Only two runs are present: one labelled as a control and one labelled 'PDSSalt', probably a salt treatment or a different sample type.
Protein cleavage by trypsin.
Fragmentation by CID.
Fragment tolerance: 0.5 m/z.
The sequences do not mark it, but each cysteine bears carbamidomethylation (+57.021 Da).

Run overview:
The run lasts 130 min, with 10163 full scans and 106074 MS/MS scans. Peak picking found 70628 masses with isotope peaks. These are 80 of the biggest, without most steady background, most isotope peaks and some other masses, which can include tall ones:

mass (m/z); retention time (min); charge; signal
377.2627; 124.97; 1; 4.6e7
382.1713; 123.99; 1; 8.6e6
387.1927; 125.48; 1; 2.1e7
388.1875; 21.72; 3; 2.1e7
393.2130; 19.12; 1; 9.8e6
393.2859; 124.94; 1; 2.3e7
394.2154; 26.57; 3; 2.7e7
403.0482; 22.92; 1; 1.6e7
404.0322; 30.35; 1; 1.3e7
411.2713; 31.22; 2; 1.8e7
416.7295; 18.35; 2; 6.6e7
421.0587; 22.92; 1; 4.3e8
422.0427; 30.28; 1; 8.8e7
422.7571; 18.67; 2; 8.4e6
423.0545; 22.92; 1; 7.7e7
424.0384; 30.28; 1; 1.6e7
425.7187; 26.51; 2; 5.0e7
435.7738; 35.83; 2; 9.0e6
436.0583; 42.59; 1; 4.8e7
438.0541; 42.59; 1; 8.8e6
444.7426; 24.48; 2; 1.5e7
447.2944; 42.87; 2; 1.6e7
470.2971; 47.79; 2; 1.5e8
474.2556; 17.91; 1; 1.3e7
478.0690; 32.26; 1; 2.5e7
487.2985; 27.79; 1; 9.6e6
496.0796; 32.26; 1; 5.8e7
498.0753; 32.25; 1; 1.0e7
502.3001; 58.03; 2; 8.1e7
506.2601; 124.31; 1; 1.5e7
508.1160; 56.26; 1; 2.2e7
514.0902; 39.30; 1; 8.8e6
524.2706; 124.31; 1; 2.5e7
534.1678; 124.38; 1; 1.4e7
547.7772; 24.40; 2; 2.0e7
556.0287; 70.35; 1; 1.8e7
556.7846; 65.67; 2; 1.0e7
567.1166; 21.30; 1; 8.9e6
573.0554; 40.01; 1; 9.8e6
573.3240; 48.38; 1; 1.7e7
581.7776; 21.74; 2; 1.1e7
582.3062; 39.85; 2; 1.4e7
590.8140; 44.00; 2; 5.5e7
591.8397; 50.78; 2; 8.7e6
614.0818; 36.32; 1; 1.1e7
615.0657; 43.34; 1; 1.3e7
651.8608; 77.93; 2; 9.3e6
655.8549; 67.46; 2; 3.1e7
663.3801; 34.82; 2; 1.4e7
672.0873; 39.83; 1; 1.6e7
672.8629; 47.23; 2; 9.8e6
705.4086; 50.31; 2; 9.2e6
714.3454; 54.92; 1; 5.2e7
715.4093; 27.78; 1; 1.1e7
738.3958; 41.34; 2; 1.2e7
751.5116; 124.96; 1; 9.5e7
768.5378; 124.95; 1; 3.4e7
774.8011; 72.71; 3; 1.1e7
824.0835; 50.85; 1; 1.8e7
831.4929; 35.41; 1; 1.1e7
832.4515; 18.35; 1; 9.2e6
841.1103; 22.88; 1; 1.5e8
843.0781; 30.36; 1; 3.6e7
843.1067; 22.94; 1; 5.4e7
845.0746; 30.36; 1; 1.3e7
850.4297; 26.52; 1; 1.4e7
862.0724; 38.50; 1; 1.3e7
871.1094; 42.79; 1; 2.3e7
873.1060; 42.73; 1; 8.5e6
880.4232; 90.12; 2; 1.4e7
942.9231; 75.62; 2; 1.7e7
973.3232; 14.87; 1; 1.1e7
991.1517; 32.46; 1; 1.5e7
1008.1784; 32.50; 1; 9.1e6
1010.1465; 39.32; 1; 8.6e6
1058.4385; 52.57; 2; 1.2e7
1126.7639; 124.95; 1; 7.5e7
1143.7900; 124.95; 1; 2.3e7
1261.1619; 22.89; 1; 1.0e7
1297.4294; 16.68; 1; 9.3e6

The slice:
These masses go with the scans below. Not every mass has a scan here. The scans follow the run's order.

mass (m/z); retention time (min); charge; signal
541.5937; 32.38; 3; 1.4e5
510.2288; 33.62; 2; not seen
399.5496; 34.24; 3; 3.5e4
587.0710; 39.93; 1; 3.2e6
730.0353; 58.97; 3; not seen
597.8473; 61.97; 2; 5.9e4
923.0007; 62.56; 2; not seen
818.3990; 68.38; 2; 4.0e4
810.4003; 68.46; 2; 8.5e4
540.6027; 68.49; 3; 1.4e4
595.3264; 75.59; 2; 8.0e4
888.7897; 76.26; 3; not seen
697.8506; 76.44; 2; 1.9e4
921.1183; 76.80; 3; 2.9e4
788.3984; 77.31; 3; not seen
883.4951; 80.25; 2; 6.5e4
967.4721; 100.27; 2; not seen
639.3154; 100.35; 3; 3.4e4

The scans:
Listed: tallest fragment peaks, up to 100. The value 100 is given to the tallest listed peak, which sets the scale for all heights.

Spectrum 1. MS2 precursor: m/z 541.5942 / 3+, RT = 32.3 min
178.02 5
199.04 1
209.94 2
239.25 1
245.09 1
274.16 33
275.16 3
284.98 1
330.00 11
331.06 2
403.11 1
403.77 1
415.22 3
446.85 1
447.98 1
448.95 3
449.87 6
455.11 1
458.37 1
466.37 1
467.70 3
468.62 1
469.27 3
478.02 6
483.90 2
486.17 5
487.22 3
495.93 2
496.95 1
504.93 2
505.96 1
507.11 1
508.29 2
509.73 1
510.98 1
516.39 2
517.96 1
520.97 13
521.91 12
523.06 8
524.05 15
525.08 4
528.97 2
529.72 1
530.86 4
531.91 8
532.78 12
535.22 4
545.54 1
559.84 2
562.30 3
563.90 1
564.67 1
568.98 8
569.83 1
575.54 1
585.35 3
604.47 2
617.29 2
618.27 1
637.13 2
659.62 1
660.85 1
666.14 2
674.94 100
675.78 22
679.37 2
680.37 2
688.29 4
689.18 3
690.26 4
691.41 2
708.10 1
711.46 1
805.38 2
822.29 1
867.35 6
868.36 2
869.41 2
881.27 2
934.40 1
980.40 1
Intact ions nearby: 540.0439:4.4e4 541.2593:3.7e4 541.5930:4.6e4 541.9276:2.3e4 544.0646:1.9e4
Best match: REEFKDEAMPDVR as its M+1 isotope
Certainty: confident, 99%
Alternatives: n/a
Fragment assignments: {"274.16": "y(2)", "330.00": "b(8)-H2O 3+", "415.22": "b(3)", "467.70": "b(7) 2+", "469.27": "y(4)-NH3", "486.17": "y(4)", "530.86": "y(9) 2+", "562.30": "b(4)", "568.98": "b(9) 2+", "604.47": "y(10) 2+", "674.94": "b(11) 2+", "688.29": "y(6)", "690.26": "b(5)", "691.41": "b(5) M+1"}

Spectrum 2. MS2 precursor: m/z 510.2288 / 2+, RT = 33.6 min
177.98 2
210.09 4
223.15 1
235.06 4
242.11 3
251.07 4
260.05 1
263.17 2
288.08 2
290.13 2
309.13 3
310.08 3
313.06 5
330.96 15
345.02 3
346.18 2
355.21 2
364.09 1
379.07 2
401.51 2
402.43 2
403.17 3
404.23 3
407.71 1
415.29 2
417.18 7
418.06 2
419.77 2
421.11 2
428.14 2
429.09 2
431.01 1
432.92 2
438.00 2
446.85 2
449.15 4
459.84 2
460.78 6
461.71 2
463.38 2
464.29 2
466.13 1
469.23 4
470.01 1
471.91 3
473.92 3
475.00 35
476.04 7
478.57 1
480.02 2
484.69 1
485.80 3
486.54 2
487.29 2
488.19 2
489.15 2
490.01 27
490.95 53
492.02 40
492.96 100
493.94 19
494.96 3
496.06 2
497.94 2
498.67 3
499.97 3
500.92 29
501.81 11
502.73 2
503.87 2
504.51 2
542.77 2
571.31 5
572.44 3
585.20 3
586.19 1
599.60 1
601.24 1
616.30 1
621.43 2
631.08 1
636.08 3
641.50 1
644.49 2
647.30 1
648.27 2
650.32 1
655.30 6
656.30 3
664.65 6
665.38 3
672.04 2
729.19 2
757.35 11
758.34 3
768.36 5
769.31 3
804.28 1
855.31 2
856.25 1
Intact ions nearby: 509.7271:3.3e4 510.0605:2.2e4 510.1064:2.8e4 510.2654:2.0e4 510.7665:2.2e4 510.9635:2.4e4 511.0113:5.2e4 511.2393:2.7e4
Best match: YSLYSDDR as its M+1 isotope
Certainty: probable, 95%
Alternatives: n/a
Fragment assignments: {"251.07": "b(2)", "290.13": "y(2)", "500.92": "prec-H2O 2+", "655.30": "y(5)", "656.30": "y(5) M+1", "768.36": "y(6)"}

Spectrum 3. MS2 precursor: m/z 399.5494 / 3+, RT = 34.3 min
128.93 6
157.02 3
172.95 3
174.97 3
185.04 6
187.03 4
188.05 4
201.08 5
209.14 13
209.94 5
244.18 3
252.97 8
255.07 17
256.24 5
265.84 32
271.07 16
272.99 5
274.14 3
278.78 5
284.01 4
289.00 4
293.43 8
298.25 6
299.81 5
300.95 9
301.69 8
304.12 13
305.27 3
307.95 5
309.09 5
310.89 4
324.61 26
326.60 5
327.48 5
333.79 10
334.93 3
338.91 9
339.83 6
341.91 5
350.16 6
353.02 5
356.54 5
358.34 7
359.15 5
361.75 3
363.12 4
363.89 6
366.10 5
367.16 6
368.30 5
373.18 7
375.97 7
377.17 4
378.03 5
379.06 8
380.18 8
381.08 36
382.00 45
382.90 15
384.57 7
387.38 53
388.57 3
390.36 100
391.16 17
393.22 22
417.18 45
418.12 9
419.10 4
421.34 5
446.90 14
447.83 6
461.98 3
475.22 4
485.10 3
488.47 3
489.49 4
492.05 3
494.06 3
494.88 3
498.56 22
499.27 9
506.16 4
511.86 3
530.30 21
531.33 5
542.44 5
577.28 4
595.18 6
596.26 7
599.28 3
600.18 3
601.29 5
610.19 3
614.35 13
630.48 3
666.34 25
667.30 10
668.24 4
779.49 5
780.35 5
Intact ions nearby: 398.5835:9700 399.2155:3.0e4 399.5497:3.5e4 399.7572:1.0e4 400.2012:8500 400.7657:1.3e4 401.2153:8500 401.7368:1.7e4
Best match: KDYSTAILER as its M+1 isotope
Certainty: confident, 99%
Alternatives: n/a
Fragment assignments: {"209.14": "y(3) 2+", "244.18": "b(2)", "265.84": "y(4) 2+", "304.12": "y(2)", "324.61": "b(6)-H2O 2+", "333.79": "b(6) 2+", "381.08": "b(7)-H2O 2+", "390.36": "b(7) 2+", "393.22": "prec-H2O 3+", "417.18": "y(3)", "418.12": "y(3) M+1", "446.90": "b(8) 2+", "530.30": "y(4)", "531.33": "y(4) M+1", "595.18": "b(5)", "601.29": "y(5)", "666.34": "b(6)", "667.30": "b(6) M+1"}

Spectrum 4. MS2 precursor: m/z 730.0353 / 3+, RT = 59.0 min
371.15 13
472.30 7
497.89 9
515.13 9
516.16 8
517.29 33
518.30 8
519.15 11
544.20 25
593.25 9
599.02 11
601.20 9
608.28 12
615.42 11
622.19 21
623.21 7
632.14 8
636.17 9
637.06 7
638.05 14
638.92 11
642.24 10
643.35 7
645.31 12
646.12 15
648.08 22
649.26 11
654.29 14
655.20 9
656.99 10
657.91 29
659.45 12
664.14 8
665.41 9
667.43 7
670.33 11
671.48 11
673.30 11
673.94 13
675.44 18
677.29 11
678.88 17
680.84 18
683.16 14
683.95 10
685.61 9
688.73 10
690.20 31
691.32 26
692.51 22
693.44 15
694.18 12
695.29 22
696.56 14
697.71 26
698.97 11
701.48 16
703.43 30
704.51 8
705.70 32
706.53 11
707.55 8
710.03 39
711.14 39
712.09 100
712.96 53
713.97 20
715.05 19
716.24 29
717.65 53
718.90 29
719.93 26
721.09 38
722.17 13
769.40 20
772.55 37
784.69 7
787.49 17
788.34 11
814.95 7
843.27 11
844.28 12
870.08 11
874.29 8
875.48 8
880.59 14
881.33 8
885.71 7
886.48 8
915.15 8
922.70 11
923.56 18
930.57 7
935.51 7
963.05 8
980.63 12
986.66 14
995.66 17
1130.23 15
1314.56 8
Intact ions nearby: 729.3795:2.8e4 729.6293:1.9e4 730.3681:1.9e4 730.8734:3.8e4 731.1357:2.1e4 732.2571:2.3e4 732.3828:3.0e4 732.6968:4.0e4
Best match: VVSAAGGGAVMDDIASAAQPTTAK
Certainty: probable, 90%
Alternatives: n/a
Fragment assignments: {"517.29": "y(5)", "518.30": "y(5) M+1", "645.31": "y(6)", "657.91": "b(15) 2+", "670.33": "b(9)", "701.48": "b(16) 2+ or y(14)-H2O 2+", "710.03": "y(14) 2+", "716.24": "y(7)", "769.40": "b(10)", "772.55": "b(18) 2+", "787.49": "y(8)", "788.34": "y(8) M+1", "814.95": "y(17)-H2O 2+", "874.29": "y(9)", "881.33": "y(19) 2+", "935.51": "b(21) 2+", "995.66": "y(22) 2+", "1314.56": "b(15)"}

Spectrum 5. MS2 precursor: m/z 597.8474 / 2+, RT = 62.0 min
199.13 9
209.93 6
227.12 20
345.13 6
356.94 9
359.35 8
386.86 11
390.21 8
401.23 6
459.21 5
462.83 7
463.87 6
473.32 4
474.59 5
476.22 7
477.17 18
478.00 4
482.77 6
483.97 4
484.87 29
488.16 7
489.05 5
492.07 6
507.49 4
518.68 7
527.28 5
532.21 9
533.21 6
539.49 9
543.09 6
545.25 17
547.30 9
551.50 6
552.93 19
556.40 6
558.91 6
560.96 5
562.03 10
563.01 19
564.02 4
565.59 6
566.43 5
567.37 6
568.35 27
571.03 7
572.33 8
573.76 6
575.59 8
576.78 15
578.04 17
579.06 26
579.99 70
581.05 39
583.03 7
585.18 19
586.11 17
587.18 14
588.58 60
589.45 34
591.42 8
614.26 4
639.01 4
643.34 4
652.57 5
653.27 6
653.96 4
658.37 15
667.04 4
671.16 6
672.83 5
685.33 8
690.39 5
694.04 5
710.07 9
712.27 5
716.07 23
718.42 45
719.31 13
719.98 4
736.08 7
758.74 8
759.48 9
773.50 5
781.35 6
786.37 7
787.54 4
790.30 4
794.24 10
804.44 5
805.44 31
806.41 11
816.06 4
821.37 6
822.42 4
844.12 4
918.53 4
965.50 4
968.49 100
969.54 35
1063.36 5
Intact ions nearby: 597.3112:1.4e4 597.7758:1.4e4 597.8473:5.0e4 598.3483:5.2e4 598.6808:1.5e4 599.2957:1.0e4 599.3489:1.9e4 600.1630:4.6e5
Best match: LLYSPGYLLR
Certainty: possible, 60%
Alternatives: n/a
Fragment assignments: {"199.13": "a(2)", "227.12": "b(2)", "390.21": "b(3)", "401.23": "y(3)", "459.21": "b(4)-H2O", "477.17": "b(4)", "478.00": "b(4) M+1", "484.87": "y(8) 2+", "547.30": "y(4)-NH3", "588.58": "prec-H2O 2+", "718.42": "y(6)", "719.31": "y(6) M+1", "794.24": "b(7)", "805.44": "y(7)", "806.41": "y(7) M+1", "968.49": "y(8)", "969.54": "y(8) M+1"}

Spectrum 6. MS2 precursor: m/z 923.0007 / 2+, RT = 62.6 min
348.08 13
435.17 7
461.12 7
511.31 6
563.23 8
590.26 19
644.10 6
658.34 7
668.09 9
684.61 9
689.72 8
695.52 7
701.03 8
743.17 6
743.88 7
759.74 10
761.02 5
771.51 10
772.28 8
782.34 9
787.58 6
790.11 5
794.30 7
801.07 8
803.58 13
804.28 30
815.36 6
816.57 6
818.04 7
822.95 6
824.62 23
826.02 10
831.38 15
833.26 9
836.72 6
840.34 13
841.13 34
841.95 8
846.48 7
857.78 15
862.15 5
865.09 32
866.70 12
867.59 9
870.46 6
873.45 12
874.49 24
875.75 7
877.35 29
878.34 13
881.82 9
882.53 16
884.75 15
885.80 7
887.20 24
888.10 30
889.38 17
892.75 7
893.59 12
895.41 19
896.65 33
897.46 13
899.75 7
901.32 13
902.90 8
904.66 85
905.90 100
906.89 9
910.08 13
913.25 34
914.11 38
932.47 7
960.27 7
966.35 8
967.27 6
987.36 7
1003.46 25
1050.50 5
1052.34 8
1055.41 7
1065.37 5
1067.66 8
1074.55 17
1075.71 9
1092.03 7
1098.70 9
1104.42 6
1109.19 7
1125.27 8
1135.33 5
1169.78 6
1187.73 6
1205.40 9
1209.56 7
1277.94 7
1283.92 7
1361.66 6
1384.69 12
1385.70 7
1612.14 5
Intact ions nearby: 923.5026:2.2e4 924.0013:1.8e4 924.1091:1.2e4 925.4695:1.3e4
Best match: VAALESSIAAQTLELNSK
Certainty: confident, 99%
Alternatives: n/a
Fragment assignments: {"348.08": "y(3)", "461.12": "y(4)", "590.26": "y(5)", "658.34": "b(7)", "804.28": "y(7)", "873.45": "y(17) 2+", "895.41": "b(10)-H2O", "914.11": "prec-H2O 2+", "932.47": "y(8)", "1003.46": "y(9)", "1074.55": "y(10)", "1075.71": "y(10) M+1", "1187.73": "y(11)", "1361.66": "y(13)", "1384.69": "b(14)", "1385.70": "b(14) M+1"}

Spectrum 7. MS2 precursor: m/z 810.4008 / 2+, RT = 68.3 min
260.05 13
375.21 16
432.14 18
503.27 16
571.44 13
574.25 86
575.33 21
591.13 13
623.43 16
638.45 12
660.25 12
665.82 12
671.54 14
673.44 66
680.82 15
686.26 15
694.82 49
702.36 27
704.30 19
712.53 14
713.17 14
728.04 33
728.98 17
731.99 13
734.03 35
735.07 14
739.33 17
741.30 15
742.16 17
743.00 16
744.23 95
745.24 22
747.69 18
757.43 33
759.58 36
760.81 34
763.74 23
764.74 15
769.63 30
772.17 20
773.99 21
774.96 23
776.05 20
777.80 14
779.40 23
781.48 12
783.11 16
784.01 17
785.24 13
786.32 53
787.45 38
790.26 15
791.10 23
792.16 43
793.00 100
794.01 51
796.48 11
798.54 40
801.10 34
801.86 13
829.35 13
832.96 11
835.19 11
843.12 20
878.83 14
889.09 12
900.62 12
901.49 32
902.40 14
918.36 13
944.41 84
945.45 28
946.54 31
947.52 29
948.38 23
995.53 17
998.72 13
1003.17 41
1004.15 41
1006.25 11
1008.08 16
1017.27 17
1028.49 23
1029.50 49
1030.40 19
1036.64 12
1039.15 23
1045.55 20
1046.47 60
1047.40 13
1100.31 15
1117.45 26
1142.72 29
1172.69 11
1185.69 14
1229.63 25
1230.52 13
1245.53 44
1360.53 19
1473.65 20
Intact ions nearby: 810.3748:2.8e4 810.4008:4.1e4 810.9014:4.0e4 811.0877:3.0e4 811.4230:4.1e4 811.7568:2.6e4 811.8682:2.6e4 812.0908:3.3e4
Best match: GSDMSLQDIVAQDIK
Certainty: confident, 99%
Alternatives: n/a
Fragment assignments: {"260.05": "b(3)", "375.21": "y(3)", "503.27": "y(4)", "574.25": "y(5)", "575.33": "y(5) M+1", "591.13": "b(6)", "673.44": "y(6)", "680.82": "y(12) 2+", "786.32": "y(7)", "801.10": "prec-H2O 2+", "901.49": "y(8)", "902.40": "y(8) M+1", "1028.49": "b(10)-H2O", "1029.50": "y(9)", "1030.40": "y(9) M+1", "1046.47": "b(10)", "1047.40": "b(10) M+1", "1117.45": "b(11)", "1142.72": "y(10)", "1229.63": "y(11)", "1230.52": "y(11) M+1", "1245.53": "b(12)", "1360.53": "b(13)", "1473.65": "b(14)"}

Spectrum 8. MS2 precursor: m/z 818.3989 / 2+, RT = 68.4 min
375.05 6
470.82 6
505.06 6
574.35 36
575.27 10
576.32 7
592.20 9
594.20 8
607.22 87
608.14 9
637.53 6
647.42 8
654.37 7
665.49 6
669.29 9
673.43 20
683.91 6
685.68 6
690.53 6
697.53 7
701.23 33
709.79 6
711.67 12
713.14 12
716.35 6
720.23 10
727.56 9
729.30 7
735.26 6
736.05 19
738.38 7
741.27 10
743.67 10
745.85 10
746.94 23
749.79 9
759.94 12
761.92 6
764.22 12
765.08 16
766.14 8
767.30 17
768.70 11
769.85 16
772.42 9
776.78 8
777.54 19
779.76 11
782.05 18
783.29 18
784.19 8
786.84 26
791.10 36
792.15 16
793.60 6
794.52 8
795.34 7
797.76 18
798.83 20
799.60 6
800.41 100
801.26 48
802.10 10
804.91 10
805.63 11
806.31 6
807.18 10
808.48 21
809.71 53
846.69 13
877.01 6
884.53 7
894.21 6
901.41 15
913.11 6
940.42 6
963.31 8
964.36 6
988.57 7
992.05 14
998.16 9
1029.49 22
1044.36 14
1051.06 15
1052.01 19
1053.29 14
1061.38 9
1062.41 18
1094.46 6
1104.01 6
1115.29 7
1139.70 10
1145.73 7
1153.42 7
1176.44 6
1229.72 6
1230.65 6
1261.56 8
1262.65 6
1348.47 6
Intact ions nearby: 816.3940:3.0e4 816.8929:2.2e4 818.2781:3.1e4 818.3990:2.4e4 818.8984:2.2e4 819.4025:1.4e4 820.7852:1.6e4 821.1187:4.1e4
Against scan 7, the neutral mass is about 16.00 Da heavier. Recurring here: scan 7's y(3), y(5), y(6), y(8), y(9) and y(11). Shifted by that mass: that scan's b(6) to 607.22, b(10) to 1062.41, b(12) to 1261.56.
Best match: GSDM(ox)SLQDIVAQDIK
Certainty: confident, 99%
Alternatives: n/a
Fragment assignments: {"375.05": "y(3)", "574.35": "y(5)", "575.27": "y(5) M+1", "607.22": "b(6)", "608.14": "b(6) M+1", "673.43": "y(6)", "735.26": "b(7)", "809.71": "prec-H2O 2+", "884.53": "y(8)-NH3", "901.41": "y(8)", "963.31": "b(9)", "964.36": "b(9) M+1", "1029.49": "y(9)", "1044.36": "b(10)-H2O", "1062.41": "b(10)", "1229.72": "y(11)", "1261.56": "b(12)", "1262.65": "b(12) M+1"}

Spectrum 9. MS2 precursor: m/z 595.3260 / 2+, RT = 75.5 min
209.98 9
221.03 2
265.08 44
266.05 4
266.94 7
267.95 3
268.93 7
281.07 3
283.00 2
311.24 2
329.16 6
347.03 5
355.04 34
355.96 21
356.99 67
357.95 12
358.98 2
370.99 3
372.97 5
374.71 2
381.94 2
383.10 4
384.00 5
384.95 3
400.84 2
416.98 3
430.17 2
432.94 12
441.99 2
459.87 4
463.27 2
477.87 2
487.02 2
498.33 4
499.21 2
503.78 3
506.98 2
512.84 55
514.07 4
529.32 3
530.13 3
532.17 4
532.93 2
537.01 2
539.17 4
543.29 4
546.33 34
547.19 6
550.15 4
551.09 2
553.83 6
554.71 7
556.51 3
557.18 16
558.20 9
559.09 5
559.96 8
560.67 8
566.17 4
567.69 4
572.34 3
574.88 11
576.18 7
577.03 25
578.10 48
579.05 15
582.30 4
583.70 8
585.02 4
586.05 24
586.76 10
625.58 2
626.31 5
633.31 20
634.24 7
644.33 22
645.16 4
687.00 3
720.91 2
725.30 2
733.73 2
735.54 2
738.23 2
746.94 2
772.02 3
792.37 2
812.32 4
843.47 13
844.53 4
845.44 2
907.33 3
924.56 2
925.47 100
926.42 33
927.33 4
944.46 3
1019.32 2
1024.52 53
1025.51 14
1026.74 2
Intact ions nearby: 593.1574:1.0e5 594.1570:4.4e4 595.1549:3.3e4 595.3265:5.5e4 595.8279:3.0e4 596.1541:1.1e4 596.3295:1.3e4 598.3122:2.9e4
Best match: SGTTPLSPAIVF
Certainty: confident, 99%
Alternatives: n/a
Fragment assignments: {"265.08": "y(2)", "329.16": "b(4)-H2O", "347.03": "b(4)", "539.17": "b(6)-H2O", "546.33": "y(5)", "547.19": "y(5) M+1", "557.18": "b(6)", "586.05": "prec-H2O 2+", "626.31": "b(7)-H2O", "633.31": "y(6)", "634.24": "y(6) M+1", "644.33": "b(7)", "645.16": "b(7) M+1", "812.32": "b(9)", "843.47": "y(8)", "844.53": "y(8) M+1", "925.47": "b(10)", "926.42": "b(10) M+1", "944.46": "y(9)", "1024.52": "b(11)", "1025.51": "b(11) M+1"}

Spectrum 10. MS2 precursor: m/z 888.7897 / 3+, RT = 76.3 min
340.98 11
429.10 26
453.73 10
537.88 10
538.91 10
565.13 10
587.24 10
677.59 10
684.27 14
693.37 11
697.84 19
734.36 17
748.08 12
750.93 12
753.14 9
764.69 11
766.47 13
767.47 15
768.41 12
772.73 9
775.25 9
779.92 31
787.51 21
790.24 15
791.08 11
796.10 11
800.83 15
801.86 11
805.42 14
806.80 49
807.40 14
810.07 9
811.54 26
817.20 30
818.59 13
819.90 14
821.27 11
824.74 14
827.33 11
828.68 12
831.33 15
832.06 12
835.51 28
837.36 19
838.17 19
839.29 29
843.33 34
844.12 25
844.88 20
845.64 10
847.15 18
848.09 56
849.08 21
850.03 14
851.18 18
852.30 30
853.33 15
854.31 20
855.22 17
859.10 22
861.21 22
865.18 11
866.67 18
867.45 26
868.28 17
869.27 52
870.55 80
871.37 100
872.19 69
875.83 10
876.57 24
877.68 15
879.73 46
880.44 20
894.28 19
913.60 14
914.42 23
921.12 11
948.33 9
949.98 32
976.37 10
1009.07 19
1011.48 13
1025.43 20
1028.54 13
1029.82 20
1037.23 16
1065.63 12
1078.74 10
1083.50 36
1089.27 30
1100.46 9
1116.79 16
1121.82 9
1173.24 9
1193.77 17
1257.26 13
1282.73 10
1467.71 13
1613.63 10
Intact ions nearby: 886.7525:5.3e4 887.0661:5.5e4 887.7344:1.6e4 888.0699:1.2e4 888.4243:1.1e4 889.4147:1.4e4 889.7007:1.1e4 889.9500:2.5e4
Best match: none found

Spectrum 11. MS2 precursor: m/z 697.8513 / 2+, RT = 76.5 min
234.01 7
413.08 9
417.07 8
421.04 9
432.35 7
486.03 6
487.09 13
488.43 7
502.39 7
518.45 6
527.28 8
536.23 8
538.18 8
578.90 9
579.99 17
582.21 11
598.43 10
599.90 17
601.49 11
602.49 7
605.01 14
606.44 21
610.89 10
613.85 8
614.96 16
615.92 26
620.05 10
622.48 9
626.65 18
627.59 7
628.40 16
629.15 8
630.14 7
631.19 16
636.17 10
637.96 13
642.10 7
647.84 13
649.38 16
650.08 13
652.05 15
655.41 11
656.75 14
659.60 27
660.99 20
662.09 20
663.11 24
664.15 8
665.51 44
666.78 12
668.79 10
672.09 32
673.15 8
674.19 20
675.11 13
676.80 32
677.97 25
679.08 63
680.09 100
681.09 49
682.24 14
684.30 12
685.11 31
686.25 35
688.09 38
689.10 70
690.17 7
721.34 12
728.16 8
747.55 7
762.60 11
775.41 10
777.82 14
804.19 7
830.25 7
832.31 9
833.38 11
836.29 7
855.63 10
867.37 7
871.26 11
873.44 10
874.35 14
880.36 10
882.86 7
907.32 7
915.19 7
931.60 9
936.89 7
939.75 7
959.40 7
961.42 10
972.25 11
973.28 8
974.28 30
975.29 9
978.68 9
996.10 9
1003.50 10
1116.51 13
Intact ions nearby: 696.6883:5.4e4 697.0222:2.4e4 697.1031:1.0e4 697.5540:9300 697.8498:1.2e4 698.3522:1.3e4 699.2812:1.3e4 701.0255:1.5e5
Best match: DYLEVTWAELR
Certainty: probable, 90%
Alternatives: n/a
Fragment assignments: {"417.07": "y(3)", "488.43": "y(4)", "502.39": "y(8) 2+", "674.19": "y(5)", "689.10": "prec-H2O 2+", "721.34": "b(6)", "775.41": "y(6)", "874.35": "y(7)", "907.32": "b(7)", "1003.50": "y(8)", "1116.51": "y(9)"}

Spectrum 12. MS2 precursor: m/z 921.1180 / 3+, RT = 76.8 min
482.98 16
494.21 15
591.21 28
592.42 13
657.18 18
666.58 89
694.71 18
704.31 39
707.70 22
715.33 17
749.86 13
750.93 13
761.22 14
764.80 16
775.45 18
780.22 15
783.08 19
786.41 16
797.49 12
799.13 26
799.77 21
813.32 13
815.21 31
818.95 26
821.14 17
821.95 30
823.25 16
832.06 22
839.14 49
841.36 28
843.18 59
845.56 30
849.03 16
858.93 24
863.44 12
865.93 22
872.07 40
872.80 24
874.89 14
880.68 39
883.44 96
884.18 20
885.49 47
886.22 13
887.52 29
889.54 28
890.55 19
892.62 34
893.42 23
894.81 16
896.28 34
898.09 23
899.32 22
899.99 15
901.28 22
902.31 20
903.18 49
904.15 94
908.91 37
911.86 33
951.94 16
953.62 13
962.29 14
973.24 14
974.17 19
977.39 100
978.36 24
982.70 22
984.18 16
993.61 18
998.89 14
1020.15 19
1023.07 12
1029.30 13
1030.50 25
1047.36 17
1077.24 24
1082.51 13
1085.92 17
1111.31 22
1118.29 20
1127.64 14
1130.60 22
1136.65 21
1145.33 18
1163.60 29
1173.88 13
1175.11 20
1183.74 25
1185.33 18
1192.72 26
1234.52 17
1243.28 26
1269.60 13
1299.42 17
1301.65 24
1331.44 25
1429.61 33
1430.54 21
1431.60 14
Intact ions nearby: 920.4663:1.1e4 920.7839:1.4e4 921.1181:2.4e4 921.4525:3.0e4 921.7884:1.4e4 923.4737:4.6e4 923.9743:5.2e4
Best match: GMDGLEVIHSFDQPASVSDALTITEK as its M+1 isotope
Certainty: confident, 98%
Alternatives: n/a
Fragment assignments: {"591.21": "y(5)", "666.58": "y(13) 2+", "704.31": "y(6)", "715.33": "b(13) 2+", "775.45": "y(7)", "815.21": "b(8)", "843.18": "b(16) 2+", "883.44": "b(17)-H2O 2+", "892.62": "b(17) 2+", "977.39": "y(9)", "978.36": "y(9) M+1", "993.61": "b(19) 2+", "1163.60": "y(11)", "1192.72": "b(23) 2+", "1234.52": "y(12)", "1243.28": "b(24) 2+", "1429.61": "b(13)", "1430.54": "b(13) M+1"}

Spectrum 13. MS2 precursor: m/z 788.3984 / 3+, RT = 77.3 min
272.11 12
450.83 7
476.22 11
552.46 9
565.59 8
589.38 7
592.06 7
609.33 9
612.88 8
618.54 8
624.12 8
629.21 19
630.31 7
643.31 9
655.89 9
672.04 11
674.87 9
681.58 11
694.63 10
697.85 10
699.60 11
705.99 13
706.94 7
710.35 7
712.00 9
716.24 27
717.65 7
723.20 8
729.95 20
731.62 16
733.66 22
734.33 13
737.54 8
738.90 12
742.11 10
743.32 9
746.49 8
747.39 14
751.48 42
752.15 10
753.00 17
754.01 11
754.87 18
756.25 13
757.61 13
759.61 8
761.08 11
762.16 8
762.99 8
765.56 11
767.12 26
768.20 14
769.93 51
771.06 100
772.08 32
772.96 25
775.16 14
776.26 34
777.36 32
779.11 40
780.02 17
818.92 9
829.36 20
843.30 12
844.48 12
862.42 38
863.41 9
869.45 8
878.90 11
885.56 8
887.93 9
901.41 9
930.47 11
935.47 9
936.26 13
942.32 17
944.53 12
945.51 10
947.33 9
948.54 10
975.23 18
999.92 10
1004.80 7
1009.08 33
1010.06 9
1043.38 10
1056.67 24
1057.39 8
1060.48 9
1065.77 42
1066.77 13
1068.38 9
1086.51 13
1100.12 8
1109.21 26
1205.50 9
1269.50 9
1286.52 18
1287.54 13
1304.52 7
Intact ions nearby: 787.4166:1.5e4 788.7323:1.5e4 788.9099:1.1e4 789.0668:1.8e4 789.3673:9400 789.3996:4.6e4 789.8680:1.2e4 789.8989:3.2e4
Best match: DKELADATQSLSELGSELEISK
Certainty: confident, 99%
Alternatives: n/a
Fragment assignments: {"476.22": "y(4)", "589.38": "y(5)", "751.48": "b(14) 2+", "771.06": "b(15)-H2O 2+", "844.48": "b(8) or y(8)-H2O", "862.42": "y(8)", "863.41": "y(8) M+1", "887.93": "b(17) 2+", "944.53": "b(18) 2+ or a(9)", "1009.08": "b(19) 2+", "1060.48": "y(20) 2+", "1065.77": "b(20) 2+", "1100.12": "b(21)-H2O 2+", "1109.21": "b(21) 2+", "1304.52": "y(12)"}

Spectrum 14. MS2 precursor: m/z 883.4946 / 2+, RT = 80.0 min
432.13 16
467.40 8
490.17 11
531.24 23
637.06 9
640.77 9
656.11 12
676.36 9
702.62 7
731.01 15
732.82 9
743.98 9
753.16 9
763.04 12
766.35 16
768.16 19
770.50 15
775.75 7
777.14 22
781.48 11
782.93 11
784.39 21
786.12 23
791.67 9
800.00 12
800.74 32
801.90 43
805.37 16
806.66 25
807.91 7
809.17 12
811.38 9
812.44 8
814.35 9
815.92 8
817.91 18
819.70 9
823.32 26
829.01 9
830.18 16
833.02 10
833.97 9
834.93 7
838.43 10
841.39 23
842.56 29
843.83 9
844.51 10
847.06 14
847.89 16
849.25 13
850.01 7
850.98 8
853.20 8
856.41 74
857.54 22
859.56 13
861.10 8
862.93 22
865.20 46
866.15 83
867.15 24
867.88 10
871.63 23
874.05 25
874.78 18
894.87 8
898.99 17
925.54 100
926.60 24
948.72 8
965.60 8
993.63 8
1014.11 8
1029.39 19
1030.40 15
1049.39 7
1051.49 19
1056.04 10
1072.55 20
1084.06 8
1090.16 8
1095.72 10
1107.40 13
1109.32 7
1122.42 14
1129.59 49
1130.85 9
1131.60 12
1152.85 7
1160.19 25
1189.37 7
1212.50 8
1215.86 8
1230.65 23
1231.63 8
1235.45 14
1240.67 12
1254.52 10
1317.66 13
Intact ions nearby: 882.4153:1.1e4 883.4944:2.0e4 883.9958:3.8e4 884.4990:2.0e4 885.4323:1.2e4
Best match: LATYSTGFPLAIVSLGR
Certainty: confident, 99%
Alternatives: n/a
Fragment assignments: {"432.13": "y(4)", "531.24": "y(5)", "676.36": "b(7)-H2O", "823.32": "b(8)-H2O", "841.39": "b(8)", "925.54": "y(9)", "926.60": "y(9) M+1", "1051.49": "b(10)", "1072.55": "y(10)", "1122.42": "b(11)", "1129.59": "y(11)", "1230.65": "y(12)", "1231.63": "y(12) M+1", "1317.66": "y(13)"}

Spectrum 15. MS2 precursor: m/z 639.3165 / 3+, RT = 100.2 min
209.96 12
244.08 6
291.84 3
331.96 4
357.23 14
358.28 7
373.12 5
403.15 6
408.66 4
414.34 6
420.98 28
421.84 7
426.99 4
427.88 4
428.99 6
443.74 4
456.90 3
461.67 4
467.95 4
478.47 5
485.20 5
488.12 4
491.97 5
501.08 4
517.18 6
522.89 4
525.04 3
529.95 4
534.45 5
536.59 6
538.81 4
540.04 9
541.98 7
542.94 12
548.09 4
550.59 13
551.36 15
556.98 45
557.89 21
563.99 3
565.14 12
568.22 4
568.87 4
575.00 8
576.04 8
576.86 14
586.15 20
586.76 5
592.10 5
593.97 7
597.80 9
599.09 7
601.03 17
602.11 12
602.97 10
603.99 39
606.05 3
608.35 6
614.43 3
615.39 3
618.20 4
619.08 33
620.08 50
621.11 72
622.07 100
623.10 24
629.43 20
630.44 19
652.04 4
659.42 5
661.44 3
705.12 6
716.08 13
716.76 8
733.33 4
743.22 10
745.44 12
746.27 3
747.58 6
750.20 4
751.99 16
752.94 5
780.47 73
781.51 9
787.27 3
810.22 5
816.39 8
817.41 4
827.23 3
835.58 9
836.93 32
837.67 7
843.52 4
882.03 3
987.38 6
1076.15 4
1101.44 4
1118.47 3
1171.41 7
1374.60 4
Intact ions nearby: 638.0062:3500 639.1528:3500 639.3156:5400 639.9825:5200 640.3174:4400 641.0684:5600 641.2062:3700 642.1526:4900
Best match: DPGAAMMLAELAMEAGLPK
Certainty: confident, 99%
Alternatives: n/a
Fragment assignments: {"244.08": "y(2)", "357.23": "y(3)", "414.34": "y(4)", "420.98": "b(9)-H2O 2+", "529.95": "y(10) 2+", "550.59": "b(11) 2+", "565.14": "y(11) 2+", "586.15": "b(12) 2+", "614.43": "y(6)", "622.07": "y(12) 2+", "716.08": "b(14) 2+", "745.44": "y(7)", "746.27": "y(7) M+1", "751.99": "b(15) 2+", "780.47": "b(16) 2+", "787.27": "b(8)", "816.39": "y(8)", "817.41": "y(8) M+1", "836.93": "b(17) 2+", "987.38": "b(10)", "1171.41": "b(12)"}

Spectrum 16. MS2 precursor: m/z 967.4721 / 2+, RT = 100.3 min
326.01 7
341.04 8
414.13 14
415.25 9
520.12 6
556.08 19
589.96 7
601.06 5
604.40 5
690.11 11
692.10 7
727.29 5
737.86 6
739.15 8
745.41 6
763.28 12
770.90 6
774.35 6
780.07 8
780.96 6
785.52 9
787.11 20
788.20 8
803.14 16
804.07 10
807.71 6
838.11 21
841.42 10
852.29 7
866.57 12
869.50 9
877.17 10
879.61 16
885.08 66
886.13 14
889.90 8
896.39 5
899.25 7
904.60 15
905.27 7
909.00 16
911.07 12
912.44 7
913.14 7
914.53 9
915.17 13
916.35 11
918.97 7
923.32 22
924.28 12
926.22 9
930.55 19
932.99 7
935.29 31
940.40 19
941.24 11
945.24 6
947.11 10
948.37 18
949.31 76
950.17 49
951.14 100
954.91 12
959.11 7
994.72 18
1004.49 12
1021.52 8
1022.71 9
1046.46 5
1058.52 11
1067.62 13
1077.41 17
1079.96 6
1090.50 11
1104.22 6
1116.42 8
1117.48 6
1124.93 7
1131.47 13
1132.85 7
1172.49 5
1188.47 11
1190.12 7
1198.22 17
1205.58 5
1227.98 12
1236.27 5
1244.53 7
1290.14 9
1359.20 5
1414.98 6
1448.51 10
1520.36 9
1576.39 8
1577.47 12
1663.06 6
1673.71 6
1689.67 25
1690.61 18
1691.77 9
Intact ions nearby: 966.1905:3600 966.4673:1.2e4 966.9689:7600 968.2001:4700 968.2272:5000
Best match: DPGAAMM(ox)LAELAMEAGLPK as its M+2 isotope
Certainty: unlikely, 25%
Alternatives: DPGAAM(ox)MLAELAMEAGLPK as its M+2 isotope (unlikely, 15%)
These differ only in where the modification sits.
Fragment assignments (top candidate): {"341.04": "b(4)", "414.13": "y(4)", "690.11": "b(7)", "727.29": "y(7)-H2O", "745.41": "y(7)", "785.52": "b(8)-H2O", "803.14": "b(8)", "804.07": "b(8) M+1", "909.00": "y(18) 2+", "912.44": "y(9)-NH3", "1058.52": "y(10)", "1116.42": "b(11)", "1117.48": "b(11) M+1"}

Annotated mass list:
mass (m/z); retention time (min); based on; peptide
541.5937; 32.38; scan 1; REEFKDEAMPDVR as its M+1 isotope
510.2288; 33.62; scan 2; YSLYSDDR as its M+1 isotope
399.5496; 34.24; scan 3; KDYSTAILER as its M+1 isotope
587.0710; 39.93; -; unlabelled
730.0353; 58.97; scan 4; VVSAAGGGAVMDDIASAAQPTTAK
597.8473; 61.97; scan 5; LLYSPGYLLR (uncertain)
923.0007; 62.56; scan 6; VAALESSIAAQTLELNSK
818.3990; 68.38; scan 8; GSDM(ox)SLQDIVAQDIK
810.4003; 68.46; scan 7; GSDMSLQDIVAQDIK
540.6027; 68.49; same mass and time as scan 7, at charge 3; GSDMSLQDIVAQDIK
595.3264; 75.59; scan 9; SGTTPLSPAIVF
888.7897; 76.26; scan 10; unlabelled
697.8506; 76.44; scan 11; DYLEVTWAELR
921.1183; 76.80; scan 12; GMDGLEVIHSFDQPASVSDALTITEK as its M+1 isotope
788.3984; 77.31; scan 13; DKELADATQSLSELGSELEISK
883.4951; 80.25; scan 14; LATYSTGFPLAIVSLGR
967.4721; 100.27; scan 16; DPGAAMM(ox)LAELAMEAGLPK as its M+2 isotope (only a guess)
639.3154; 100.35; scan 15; DPGAAMMLAELAMEAGLPK